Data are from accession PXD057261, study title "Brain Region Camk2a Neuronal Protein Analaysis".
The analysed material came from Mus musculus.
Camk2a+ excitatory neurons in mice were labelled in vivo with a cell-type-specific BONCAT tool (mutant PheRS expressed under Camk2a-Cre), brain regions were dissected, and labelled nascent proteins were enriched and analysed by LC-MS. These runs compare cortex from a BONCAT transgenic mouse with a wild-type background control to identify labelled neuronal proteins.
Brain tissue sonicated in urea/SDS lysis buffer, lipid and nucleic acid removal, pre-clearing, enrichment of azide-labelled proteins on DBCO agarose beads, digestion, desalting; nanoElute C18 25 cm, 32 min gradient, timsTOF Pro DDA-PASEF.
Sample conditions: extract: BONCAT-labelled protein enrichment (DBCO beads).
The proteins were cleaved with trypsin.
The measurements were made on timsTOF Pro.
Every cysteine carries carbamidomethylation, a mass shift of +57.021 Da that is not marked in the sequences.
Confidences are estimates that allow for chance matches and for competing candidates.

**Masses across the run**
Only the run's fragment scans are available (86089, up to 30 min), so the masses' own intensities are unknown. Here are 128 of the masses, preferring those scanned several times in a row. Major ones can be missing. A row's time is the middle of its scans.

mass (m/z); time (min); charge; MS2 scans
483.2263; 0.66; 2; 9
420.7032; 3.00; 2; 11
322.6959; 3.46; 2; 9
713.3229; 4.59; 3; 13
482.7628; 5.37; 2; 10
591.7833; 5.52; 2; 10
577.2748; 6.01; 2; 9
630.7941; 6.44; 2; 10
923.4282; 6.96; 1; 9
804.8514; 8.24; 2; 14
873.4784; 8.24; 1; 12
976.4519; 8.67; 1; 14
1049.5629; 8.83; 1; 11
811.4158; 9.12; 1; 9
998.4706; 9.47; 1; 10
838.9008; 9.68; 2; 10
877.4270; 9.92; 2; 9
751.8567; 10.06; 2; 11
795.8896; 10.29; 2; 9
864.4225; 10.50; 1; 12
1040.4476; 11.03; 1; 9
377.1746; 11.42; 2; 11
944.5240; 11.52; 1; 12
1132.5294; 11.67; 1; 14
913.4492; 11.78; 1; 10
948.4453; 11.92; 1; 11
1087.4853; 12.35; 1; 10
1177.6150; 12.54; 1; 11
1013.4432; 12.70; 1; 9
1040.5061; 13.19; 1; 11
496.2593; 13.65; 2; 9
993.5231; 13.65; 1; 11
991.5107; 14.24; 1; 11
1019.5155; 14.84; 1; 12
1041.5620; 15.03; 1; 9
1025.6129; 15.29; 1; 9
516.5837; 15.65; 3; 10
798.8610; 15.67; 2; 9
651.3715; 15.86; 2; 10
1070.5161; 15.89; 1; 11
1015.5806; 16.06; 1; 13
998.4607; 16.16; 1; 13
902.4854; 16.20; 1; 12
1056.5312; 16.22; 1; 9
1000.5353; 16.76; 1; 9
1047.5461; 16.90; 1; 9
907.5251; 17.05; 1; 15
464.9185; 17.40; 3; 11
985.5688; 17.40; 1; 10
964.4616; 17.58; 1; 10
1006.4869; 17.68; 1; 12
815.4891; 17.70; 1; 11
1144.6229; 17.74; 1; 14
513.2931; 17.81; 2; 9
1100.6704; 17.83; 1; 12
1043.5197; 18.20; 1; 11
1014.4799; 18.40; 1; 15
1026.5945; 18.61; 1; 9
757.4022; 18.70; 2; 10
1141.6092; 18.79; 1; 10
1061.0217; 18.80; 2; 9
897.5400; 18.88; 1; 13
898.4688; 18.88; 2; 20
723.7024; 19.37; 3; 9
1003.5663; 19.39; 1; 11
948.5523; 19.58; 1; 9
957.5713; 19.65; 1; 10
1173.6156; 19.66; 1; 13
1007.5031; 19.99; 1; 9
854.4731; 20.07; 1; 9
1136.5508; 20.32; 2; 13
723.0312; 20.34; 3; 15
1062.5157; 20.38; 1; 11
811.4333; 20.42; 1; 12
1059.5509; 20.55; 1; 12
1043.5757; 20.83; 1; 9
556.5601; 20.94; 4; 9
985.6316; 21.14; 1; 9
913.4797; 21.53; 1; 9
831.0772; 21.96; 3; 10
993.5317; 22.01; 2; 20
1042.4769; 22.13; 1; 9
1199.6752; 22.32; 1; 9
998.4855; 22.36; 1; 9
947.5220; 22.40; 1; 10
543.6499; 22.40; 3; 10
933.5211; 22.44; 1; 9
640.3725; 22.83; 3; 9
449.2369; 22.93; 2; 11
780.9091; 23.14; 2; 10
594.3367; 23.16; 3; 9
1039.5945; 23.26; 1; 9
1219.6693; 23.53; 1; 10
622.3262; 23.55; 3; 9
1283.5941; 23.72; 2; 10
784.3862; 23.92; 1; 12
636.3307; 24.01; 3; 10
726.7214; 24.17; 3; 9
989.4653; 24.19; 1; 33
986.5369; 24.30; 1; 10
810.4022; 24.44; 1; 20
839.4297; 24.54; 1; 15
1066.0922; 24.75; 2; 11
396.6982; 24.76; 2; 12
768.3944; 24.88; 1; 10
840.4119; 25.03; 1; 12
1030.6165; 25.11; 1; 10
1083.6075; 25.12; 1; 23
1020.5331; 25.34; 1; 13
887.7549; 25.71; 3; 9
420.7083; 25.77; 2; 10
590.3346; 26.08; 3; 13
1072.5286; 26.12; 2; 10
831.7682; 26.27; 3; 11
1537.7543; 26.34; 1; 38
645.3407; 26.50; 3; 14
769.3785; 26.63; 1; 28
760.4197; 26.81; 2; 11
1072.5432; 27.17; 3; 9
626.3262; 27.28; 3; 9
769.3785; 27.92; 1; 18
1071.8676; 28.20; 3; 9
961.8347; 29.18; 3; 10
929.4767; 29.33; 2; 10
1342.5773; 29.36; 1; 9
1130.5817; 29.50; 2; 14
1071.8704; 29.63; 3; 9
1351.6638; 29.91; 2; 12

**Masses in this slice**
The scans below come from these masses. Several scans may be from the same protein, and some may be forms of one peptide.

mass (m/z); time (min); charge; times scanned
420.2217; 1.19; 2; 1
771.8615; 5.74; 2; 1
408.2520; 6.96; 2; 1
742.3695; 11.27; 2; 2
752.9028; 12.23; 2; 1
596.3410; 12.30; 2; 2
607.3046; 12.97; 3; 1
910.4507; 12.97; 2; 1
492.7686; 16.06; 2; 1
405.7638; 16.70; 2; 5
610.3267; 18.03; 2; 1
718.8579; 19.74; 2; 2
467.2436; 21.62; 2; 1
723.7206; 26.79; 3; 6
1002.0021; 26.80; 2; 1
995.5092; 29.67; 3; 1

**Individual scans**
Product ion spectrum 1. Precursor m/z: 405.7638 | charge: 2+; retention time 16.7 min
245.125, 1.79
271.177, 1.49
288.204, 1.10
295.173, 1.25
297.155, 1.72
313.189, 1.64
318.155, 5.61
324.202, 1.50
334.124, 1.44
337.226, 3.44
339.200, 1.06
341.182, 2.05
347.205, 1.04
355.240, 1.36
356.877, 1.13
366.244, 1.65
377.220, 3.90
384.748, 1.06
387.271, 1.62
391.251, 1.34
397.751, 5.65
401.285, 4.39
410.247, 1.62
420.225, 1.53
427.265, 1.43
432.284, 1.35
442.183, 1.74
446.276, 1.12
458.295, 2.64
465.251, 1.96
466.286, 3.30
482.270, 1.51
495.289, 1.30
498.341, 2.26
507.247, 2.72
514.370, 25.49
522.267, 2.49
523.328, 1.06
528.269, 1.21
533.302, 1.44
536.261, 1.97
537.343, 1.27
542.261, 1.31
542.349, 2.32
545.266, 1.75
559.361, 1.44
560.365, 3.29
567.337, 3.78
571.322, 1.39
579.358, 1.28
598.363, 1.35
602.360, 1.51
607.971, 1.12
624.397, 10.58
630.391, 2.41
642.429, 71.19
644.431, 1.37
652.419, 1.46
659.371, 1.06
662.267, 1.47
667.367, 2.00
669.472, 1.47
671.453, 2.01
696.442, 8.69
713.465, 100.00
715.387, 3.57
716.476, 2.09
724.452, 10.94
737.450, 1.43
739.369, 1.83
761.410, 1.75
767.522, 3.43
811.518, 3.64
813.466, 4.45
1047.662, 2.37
Call: PAQILLR
Confidence: 0.50
Runners-up: PAQILIR (0.50)
These differ only by I and L, which have the same mass.
Peaks accounted for under the best match: y2-NH3 at 271.177, y2 at 288.204, b3 at 297.155, int. AQI at 313.189, y3 at 401.285, y4 at 514.370, b5 at 523.328, y5 at 642.429, y6-NH3 at 696.442, y6 at 713.465

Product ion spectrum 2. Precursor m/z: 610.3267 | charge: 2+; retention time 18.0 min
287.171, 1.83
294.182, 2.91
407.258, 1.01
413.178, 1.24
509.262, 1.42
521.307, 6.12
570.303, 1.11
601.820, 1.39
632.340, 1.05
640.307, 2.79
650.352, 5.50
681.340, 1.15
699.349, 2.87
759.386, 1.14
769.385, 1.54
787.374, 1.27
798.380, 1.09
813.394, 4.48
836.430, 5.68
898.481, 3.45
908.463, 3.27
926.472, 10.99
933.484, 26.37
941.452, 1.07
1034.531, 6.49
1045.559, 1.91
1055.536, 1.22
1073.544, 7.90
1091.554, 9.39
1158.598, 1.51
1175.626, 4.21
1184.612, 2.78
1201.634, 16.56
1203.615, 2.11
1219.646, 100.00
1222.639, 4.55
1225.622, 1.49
Call: KGTPWEGGLFK
Confidence: 0.99
Runners-up: none close
Peaks accounted for: b3 at 287.171, y2 at 294.182, y9-NH3(2+) at 509.262, y5 at 521.307, b5 at 570.303, p-NH3(2+) at 601.820, y6-H2O at 632.340, int. PWEGGL at 640.307, y6 at 650.352, b6-H2O at 681.340, b6 at 699.349, b8 at 813.394, y7 at 836.430, a9 at 898.481, b9-H2O at 908.463, b9 at 926.472, y8 at 933.484, y9 at 1034.531, b10-H2O at 1055.536, b10 at 1073.544, y10 at 1091.554, p at 1219.646

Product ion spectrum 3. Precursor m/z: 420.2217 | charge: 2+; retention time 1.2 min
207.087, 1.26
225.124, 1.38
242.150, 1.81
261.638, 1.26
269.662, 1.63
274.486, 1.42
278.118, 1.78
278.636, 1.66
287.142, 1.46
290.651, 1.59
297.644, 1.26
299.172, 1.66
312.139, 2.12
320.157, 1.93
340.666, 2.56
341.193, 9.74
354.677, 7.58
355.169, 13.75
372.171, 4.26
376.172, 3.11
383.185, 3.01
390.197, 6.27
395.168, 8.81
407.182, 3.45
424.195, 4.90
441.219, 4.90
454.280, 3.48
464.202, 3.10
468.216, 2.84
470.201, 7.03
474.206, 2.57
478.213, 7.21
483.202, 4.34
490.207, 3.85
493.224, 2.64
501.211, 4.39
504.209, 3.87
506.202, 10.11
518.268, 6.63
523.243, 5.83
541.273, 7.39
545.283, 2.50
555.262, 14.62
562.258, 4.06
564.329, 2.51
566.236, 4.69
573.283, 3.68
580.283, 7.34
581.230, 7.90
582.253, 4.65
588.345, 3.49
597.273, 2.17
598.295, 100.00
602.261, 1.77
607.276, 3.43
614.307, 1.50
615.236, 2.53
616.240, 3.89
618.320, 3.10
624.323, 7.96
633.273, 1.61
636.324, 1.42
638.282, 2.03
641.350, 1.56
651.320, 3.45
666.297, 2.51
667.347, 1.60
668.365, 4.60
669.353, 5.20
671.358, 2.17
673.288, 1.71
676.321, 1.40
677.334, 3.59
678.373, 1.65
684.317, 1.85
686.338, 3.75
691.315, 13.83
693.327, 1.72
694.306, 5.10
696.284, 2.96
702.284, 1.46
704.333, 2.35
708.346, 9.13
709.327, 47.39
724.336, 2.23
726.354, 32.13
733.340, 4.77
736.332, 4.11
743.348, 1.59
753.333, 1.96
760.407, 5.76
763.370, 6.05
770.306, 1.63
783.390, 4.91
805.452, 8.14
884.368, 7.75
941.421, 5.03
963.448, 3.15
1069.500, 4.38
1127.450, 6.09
Call: LQGAEHGK
Confidence: 0.98
Runners-up: none close
Peaks accounted for: b2-NH3 at 225.124, b2 at 242.150, b3 at 299.172, y3 at 341.193, y7-H2O(2+) at 354.677, y7-NH3(2+) at 355.169, int. GAEH at 395.168, y5 at 541.273, y6-H2O at 580.283, y6 at 598.295, b7 at 693.327, y7-H2O at 708.346, y7-NH3 at 709.327, y7 at 726.354

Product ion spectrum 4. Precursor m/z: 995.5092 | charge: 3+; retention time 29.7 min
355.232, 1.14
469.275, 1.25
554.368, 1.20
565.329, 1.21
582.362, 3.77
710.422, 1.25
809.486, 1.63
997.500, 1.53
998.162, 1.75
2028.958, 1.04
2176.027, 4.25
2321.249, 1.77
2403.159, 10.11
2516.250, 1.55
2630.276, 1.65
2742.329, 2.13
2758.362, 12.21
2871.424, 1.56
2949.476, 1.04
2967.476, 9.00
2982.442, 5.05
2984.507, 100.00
Call: ILQNIQVFDFTFSPEEM(+15.99)KQLDALNK
Confidence: 0.90
Runners-up: none close
Peaks accounted for: b3 at 355.232, b4 at 469.275, a5 at 554.368, b5-NH3 at 565.329, b5 at 582.362, b6 at 710.422, b7 at 809.486, y17 at 2028.958, y18 at 2176.027, y20 at 2403.159, y21 at 2516.250, y22 at 2630.276, y23 at 2758.362, y24 at 2871.424, p at 2984.507

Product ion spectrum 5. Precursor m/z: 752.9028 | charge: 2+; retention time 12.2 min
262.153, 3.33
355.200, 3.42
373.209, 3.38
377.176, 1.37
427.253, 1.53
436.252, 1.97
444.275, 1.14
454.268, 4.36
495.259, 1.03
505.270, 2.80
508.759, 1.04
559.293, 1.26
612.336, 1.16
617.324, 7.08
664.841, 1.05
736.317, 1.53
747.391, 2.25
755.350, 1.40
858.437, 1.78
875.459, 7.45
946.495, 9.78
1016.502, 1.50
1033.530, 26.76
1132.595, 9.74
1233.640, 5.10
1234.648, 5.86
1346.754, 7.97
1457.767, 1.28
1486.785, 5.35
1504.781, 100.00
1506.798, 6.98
Call: GTITVSAQELKDSR
Confidence: 0.99
Runners-up: none close
Peaks accounted for: y2 at 262.153, b4-H2O at 355.200, b4 at 373.209, y3 at 377.176, b5-H2O at 454.268, y4 at 505.270, y9-NH3(2+) at 508.759, b7-H2O at 612.336, y11(2+) at 617.324, y6 at 747.391, y7-NH3 at 858.437, y7 at 875.459, y8 at 946.495, y9-NH3 at 1016.502, y9 at 1033.530, y10 at 1132.595, y11 at 1233.640, y11 iso1 at 1234.648

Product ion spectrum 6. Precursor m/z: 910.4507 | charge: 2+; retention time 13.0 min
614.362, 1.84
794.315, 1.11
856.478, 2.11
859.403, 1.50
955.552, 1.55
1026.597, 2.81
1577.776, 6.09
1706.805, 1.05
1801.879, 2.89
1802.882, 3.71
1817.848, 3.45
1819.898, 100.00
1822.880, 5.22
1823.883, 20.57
Call: LENCNYAVELGKNPAK
Confidence: 0.90
Runners-up: none close
Peaks accounted for: y6 at 614.362, b6 at 794.315, y8 at 856.478, y9 at 955.552, y10 at 1026.597, y14 at 1577.776, y15 at 1706.805, p at 1819.898

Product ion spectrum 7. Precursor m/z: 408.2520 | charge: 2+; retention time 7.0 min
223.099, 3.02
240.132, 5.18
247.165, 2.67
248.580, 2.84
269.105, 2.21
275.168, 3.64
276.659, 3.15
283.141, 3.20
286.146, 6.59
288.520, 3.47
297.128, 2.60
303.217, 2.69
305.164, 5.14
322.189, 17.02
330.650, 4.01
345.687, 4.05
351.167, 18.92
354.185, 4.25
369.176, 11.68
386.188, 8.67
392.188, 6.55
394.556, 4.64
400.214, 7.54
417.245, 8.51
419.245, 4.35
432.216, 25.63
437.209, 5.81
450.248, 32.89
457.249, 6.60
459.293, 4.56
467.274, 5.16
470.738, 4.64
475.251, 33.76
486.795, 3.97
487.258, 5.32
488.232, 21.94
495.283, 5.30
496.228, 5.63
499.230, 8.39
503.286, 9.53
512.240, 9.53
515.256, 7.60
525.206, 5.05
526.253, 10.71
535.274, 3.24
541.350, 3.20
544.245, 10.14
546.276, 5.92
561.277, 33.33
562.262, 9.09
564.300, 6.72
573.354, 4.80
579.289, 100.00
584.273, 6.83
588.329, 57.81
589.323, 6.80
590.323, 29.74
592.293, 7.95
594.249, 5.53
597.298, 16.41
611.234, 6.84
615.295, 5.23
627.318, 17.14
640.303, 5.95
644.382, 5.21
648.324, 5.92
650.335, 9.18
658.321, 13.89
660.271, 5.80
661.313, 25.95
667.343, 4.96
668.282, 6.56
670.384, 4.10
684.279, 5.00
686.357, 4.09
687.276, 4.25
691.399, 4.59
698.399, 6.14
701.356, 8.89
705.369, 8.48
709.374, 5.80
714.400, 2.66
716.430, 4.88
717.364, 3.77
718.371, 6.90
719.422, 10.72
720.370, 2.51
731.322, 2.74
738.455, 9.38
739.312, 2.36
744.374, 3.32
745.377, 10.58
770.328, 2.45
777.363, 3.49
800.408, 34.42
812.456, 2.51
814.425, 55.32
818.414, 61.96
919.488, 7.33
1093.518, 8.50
Call: no peptide assigned

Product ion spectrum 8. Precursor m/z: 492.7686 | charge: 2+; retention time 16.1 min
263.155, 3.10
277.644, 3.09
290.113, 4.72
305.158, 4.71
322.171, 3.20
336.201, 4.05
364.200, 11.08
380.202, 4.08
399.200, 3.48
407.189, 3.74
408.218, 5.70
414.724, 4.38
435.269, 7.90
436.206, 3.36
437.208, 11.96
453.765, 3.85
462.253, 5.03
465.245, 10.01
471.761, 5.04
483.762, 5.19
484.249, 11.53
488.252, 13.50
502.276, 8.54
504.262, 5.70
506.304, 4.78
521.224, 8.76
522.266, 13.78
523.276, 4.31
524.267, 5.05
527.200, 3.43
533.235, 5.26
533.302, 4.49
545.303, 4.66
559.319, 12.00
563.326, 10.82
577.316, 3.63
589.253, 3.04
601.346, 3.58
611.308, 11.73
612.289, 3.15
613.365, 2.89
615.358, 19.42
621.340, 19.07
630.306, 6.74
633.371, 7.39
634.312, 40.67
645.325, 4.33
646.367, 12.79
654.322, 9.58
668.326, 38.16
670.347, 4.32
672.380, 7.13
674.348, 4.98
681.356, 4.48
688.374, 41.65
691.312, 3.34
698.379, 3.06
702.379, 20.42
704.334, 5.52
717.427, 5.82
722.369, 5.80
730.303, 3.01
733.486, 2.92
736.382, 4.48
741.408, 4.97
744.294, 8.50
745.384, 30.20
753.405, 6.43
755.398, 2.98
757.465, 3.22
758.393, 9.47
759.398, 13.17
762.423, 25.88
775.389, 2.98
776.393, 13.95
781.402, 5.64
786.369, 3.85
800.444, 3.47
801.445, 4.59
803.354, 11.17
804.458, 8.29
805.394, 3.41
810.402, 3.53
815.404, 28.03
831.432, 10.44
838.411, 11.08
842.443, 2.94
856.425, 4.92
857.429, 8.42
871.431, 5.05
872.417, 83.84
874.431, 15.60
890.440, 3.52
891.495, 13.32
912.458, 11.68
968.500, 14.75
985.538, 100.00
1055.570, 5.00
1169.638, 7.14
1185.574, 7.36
Call: (+27.99)-VVHVNGFGK
Confidence: 0.30
Runners-up: none close
Peaks accounted for: a3 at 336.201, b3 at 364.200, y4 at 408.218, p-H2O(2+) at 483.762, p-NH3(2+) at 484.249, y5 at 522.266, b5 at 577.316, y6 at 621.340, a7 at 753.405, y7 at 758.393, b7 at 781.402, b8 at 838.411

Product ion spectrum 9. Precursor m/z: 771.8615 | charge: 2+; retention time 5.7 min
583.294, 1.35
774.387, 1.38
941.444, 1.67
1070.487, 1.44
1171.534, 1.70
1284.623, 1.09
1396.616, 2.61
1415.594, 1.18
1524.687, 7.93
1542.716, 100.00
Call: SGNLTEDDKHNNAK
Confidence: 0.90
Runners-up: none close
Peaks accounted for: y5 at 583.294, y8 at 941.444, y9 at 1070.487, y10 at 1171.534, y11 at 1284.623, b13 at 1396.616, p at 1542.716

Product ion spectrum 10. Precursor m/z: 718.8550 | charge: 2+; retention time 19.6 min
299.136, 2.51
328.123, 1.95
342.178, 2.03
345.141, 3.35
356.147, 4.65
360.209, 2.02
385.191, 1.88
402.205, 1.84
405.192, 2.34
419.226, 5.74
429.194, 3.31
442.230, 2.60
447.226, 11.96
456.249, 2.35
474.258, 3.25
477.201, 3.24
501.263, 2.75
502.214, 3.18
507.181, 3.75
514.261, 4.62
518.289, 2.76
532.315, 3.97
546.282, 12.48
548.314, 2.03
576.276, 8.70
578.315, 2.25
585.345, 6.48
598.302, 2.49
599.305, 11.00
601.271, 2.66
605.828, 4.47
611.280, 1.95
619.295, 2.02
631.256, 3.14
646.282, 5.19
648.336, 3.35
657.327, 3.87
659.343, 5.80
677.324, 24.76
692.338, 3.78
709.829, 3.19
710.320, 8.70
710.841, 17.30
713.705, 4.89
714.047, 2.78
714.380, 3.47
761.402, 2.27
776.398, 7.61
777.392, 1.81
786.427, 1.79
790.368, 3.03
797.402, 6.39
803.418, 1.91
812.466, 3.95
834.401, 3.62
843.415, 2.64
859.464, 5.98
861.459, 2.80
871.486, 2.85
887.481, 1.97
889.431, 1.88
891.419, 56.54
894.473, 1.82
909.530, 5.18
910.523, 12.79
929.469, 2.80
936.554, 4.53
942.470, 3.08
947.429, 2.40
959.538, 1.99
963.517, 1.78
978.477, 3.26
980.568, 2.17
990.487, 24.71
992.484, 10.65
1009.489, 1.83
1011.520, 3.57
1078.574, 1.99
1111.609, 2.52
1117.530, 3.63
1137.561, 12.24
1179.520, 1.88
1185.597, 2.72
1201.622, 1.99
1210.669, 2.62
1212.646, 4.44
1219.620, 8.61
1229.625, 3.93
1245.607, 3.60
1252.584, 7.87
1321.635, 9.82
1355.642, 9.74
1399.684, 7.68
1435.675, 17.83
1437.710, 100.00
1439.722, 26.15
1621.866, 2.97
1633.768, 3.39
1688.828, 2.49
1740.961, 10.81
Call: AIDFVDVTESNAR
Confidence: 0.99
Runners-up: none close
Peaks accounted for: b4 at 447.226, int. DFVD at 477.201, y5 at 576.276, y6 at 677.324, y7 at 776.398, y8 at 891.419, b9 at 990.487, y10 at 1137.561, y11 at 1252.584

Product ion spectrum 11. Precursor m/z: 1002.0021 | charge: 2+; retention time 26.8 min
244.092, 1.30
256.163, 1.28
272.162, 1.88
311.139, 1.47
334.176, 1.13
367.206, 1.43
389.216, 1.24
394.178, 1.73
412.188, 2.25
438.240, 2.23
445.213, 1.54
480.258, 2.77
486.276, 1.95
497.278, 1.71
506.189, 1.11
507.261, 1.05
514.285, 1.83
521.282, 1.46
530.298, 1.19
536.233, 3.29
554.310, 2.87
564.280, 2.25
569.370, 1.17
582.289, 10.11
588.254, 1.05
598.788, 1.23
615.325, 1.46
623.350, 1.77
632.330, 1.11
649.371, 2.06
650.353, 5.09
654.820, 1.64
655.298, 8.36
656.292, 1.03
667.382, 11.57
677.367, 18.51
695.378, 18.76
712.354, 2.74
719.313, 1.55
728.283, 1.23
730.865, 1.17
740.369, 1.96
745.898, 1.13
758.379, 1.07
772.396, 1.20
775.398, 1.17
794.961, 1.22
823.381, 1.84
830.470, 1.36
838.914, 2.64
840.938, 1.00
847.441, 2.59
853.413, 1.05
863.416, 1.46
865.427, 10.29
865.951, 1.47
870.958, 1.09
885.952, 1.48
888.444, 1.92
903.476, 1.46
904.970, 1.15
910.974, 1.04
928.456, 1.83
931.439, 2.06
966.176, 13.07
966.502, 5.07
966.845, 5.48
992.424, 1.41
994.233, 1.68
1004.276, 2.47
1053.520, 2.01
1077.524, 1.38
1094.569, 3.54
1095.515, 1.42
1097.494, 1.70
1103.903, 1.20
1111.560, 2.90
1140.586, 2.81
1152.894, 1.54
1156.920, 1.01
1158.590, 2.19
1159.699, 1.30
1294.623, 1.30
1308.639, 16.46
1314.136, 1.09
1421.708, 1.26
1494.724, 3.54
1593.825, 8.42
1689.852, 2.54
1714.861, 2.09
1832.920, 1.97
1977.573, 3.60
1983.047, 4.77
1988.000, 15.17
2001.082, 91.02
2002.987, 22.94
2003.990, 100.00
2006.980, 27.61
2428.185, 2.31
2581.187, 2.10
Call: YFTLGLPTGSTPLGCYQK
Confidence: 0.90
Runners-up: none close
Peaks accounted for: b2 at 311.139, b3-H2O at 394.178, b3 at 412.188, y3 at 438.240, b4-H2O at 507.261, b5-H2O at 564.280, b5 at 582.289, y12(2+) at 654.820, y5 at 655.298, a6 at 667.382, b6-H2O at 677.367, b6 at 695.378, y14-H2O(2+) at 730.865, y7 at 865.427, y9 at 1053.520, y12 at 1308.639, y13 at 1421.708

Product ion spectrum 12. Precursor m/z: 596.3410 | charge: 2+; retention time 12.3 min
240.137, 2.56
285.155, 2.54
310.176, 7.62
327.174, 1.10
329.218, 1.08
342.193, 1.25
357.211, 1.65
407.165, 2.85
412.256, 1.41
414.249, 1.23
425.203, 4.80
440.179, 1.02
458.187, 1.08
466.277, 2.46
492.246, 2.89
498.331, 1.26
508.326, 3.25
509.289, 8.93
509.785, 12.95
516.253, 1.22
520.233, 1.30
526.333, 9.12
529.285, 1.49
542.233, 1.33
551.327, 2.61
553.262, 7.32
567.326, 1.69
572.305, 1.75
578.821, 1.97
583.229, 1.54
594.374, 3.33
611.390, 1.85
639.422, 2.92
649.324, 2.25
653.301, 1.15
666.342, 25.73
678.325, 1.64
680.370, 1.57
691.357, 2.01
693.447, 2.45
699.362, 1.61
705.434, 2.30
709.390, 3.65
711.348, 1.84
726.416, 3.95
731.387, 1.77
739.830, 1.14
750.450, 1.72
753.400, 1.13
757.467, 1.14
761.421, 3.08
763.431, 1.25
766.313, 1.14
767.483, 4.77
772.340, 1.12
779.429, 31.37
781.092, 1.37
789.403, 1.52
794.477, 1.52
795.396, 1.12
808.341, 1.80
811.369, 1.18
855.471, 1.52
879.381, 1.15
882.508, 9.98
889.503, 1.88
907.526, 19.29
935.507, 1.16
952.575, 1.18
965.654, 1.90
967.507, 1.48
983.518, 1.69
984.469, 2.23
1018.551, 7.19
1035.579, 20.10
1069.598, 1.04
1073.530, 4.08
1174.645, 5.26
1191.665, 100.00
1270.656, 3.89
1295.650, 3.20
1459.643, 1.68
Call: GVQKILQDYK
Confidence: 0.99
Runners-up: none close
Peaks accounted for: b3 at 285.155, y2 at 310.176, y3 at 425.203, b5-H2O at 508.326, y8-H2O(2+) at 509.289, y8-NH3(2+) at 509.785, b5 at 526.333, y4 at 553.262, b6 at 639.422, y5-NH3 at 649.324, y5 at 666.342, b7-NH3 at 750.450, y6-H2O at 761.421, b7 at 767.483, y6 at 779.429, b8 at 882.508, y7-H2O at 889.503, y7 at 907.526, y8-NH3 at 1018.551, y8 at 1035.579, p at 1191.665

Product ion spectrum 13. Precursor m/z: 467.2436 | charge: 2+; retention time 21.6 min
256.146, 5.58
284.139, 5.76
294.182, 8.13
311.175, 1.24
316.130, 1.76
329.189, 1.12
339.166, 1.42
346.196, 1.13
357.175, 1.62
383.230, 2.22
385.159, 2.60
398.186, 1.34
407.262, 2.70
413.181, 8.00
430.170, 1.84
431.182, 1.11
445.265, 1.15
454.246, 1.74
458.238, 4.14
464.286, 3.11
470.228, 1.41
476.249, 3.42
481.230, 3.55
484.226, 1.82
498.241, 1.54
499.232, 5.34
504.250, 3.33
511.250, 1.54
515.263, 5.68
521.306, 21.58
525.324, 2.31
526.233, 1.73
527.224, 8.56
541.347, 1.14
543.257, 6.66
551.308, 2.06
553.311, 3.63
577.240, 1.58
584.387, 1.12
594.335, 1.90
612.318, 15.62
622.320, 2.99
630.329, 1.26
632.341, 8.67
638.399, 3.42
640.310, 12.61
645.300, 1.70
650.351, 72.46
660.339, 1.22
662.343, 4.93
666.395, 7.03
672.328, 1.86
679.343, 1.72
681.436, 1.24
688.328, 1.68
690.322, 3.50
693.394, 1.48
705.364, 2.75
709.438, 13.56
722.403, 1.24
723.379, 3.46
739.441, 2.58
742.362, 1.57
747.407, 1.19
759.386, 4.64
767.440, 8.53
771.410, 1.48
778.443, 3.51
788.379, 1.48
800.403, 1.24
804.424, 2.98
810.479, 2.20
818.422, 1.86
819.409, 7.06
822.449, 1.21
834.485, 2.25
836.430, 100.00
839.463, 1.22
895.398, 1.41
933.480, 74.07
Against scan 2, this peptide measures about 286.17 Da lighter. Recurring here: that scan's y2, y5, y6 and y7. Shifted by that mass: scan 2's b5 to 284.139 (b2 here), b6 to 413.181 (b3 here), b8 to 527.224 (b5 here), b9 to 640.310 (b6 here).
Call: PWEGGLFK
Confidence: 0.99
Runners-up: none close
Peaks accounted for: a2 at 256.146, b2 at 284.139, y2 at 294.182, int. WE at 316.130, int. EGGL at 357.175, y3 at 407.262, b3 at 413.181, int. WEGG at 430.170, p-H2O(2+) at 458.238, y4 at 464.286, a5 at 499.232, y5 at 521.306, b5 at 527.224, y6-H2O at 632.341, b6 at 640.310, y6 at 650.351, y7-H2O at 818.422, y7-NH3 at 819.409, y7 at 836.430, p at 933.480

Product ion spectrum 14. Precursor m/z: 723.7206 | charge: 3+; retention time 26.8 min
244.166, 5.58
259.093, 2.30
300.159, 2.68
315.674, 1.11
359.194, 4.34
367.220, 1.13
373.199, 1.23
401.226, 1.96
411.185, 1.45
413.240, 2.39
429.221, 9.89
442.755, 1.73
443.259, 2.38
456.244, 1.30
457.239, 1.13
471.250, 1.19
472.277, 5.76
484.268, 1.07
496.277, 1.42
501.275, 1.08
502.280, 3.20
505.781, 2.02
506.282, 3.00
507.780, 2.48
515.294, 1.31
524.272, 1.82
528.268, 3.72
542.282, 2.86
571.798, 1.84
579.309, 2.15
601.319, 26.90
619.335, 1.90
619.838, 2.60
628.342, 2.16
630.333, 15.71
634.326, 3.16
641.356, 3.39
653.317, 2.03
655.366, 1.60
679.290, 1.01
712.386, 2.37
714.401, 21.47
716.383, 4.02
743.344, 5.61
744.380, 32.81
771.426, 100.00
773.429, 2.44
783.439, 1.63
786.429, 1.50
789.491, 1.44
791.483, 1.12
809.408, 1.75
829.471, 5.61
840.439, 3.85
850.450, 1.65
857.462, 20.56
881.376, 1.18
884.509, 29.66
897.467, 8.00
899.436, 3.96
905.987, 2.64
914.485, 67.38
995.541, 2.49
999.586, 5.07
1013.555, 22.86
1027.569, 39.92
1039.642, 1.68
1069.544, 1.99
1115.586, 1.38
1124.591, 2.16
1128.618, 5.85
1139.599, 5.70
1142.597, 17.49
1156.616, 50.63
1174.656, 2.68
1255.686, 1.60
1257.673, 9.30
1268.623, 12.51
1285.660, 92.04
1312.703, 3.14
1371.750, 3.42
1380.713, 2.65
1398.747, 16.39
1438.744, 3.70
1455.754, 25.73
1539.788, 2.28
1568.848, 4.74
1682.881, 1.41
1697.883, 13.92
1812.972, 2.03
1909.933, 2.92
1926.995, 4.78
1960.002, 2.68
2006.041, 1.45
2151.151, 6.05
Call: RPFTQNLGLEELGIELDPK
Confidence: 0.99
Runners-up: none close
Peaks accounted for: y2 at 244.166, int. EE at 259.093, b5(2+) at 315.674, y3 at 359.194, b3 at 401.226, int. LGLE at 413.240, y8(2+) at 442.755, int. TQNL at 457.239, y4 at 472.277, b4-H2O at 484.268, b4 at 502.280, b9-NH3(2+) at 505.781, y10(2+) at 571.798, y5 at 601.319, y11-H2O(2+) at 619.335, y11-NH3(2+) at 619.838, y11(2+) at 628.342, b5 at 630.333, b11-H2O(2+) at 634.326, y6 at 714.401, a6 at 716.383, b6 at 744.380, y7 at 771.426, a7 at 829.471, b7-NH3 at 840.439, b7 at 857.462, y8 at 884.509, b8-NH3 at 897.467, b16(2+) at 905.987, b8 at 914.485, y9-H2O at 995.541, y9 at 1013.555, b9 at 1027.569, y10-H2O at 1124.591, a10 at 1128.618, b10-NH3 at 1139.599, y10 at 1142.597, b10 at 1156.616, y11 at 1255.686, b11-NH3 at 1268.623, b11 at 1285.660, y12 at 1312.703, b12-H2O at 1380.713, b12 at 1398.747, b13-NH3 at 1438.744, b13 at 1455.754, b14 at 1568.848, b15 at 1697.883, b18-NH3 at 2006.041

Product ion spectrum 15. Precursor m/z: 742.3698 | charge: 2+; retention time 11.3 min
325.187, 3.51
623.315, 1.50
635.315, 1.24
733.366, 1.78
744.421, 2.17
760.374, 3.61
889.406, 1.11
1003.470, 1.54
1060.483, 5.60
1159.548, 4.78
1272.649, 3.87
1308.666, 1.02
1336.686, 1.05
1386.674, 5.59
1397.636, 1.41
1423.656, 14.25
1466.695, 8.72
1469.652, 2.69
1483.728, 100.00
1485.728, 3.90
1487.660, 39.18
Call: PNIVGNEHYDVAR
Confidence: 0.99
Runners-up: none close
Peaks accounted for: b3 at 325.187, y5 at 623.315, p-H2O(2+) at 733.366, y6 at 760.374, y7 at 889.406, y8 at 1003.470, y9 at 1060.483, y10 at 1159.548, y11 at 1272.649, y12 at 1386.674, p at 1483.728

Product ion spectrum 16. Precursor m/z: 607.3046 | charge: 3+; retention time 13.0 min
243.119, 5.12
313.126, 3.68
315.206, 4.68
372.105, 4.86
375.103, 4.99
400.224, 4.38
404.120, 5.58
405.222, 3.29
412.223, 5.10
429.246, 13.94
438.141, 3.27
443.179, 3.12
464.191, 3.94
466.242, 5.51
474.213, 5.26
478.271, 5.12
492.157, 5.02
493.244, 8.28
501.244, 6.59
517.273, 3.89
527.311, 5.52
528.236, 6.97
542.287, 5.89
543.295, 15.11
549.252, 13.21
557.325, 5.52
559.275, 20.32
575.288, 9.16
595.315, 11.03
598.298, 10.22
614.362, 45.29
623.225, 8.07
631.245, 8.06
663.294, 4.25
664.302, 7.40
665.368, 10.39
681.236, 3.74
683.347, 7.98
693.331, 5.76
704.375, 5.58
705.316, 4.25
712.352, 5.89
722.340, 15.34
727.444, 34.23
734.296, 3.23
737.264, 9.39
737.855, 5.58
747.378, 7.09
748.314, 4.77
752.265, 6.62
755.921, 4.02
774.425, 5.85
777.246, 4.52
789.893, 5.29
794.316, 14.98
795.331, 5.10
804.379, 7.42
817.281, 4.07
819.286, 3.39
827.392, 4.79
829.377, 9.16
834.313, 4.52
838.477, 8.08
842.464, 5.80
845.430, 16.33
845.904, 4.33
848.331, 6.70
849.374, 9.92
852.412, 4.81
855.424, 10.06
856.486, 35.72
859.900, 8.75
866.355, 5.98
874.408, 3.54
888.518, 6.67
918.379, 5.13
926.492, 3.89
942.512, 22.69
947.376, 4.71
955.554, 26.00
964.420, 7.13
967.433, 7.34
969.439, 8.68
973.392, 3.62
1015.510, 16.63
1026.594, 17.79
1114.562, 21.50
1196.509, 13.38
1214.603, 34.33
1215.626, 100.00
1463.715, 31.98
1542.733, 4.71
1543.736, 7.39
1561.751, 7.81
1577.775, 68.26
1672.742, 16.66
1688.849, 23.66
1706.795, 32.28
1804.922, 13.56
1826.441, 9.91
The same neutral mass as scan 6, in a different charge state and at about the same time. Shared peaks include that scan's b6, y6, y8, y9, y10, y14 and y15.
Call: LENCNYAVELGKNPAK
Confidence: 0.99
Runners-up: none close
Peaks accounted for: y3 at 315.206, int. ENC at 404.120, y4-NH3 at 412.223, y4 at 429.246, int. CNY at 438.141, y6 at 614.362, b5 at 631.245, y7 at 727.444, b6 at 794.316, y8-H2O at 838.477, b7-NH3 at 848.331, y8 at 856.486, b8-NH3 at 947.376, y9 at 955.554, b8 at 964.420, y10 at 1026.594, y13 at 1463.715, y14 at 1577.775, y15 at 1706.795

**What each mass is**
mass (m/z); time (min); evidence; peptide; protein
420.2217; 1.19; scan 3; LQGAEHGK; Dync1li2
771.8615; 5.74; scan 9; SGNLTEDDKHNNAK; Pls3
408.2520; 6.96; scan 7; unknown; -
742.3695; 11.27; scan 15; PNIVGNEHYDVAR; Atp5f1b
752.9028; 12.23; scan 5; GTITVSAQELKDSR; Cpne1
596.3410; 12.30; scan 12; GVQKILQDYK; Atp5f1b
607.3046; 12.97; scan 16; LENCNYAVELGKNPAK; Pls3
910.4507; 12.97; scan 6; LENCNYAVELGKNPAK; Pls3
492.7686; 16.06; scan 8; (+27.99)-VVHVNGFGK (only a guess); Dld, if the peptide is right
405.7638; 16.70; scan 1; PAQILLR (I or L uncertain); Akr1a1 (or a close relative)
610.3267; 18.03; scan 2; KGTPWEGGLFK; Ube2i
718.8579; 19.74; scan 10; AIDFVDVTESNAR; Gatd1
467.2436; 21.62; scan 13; PWEGGLFK; Ube2i
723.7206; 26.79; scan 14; RPFTQNLGLEELGIELDPK; Dld
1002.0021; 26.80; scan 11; YFTLGLPTGSTPLGCYQK; Gnpda1
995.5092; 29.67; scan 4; ILQNIQVFDFTFSPEEM(+15.99)KQLDALNK; Akr1a1

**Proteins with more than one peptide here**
- Scans 1 and 4: 2 peptides of Aldo-keto reductase family 1 member A1 (Akr1a1, Q9JII6). These scans cover residues 245-251 and 270-294 of its 325 residues. 1 of the peptides could also come from a close relative.
- Scans 2 and 13: 2 peptides of SUMO-conjugating enzyme UBC9 (Ube2i, P63280). These scans cover residues 49-59 of its 158 residues.
- Scans 6, 9 and 16: 2 peptides of Plastin-3 (Pls3, Q99K51). These scans cover residues 460-475 and 574-587 of its 630 residues.
- Scans 12 and 15: 2 peptides of ATP synthase F(1) complex catalytic subunit beta, mitochondrial (Atp5f1b, P56480). These scans cover residues 410-432 of its 529 residues.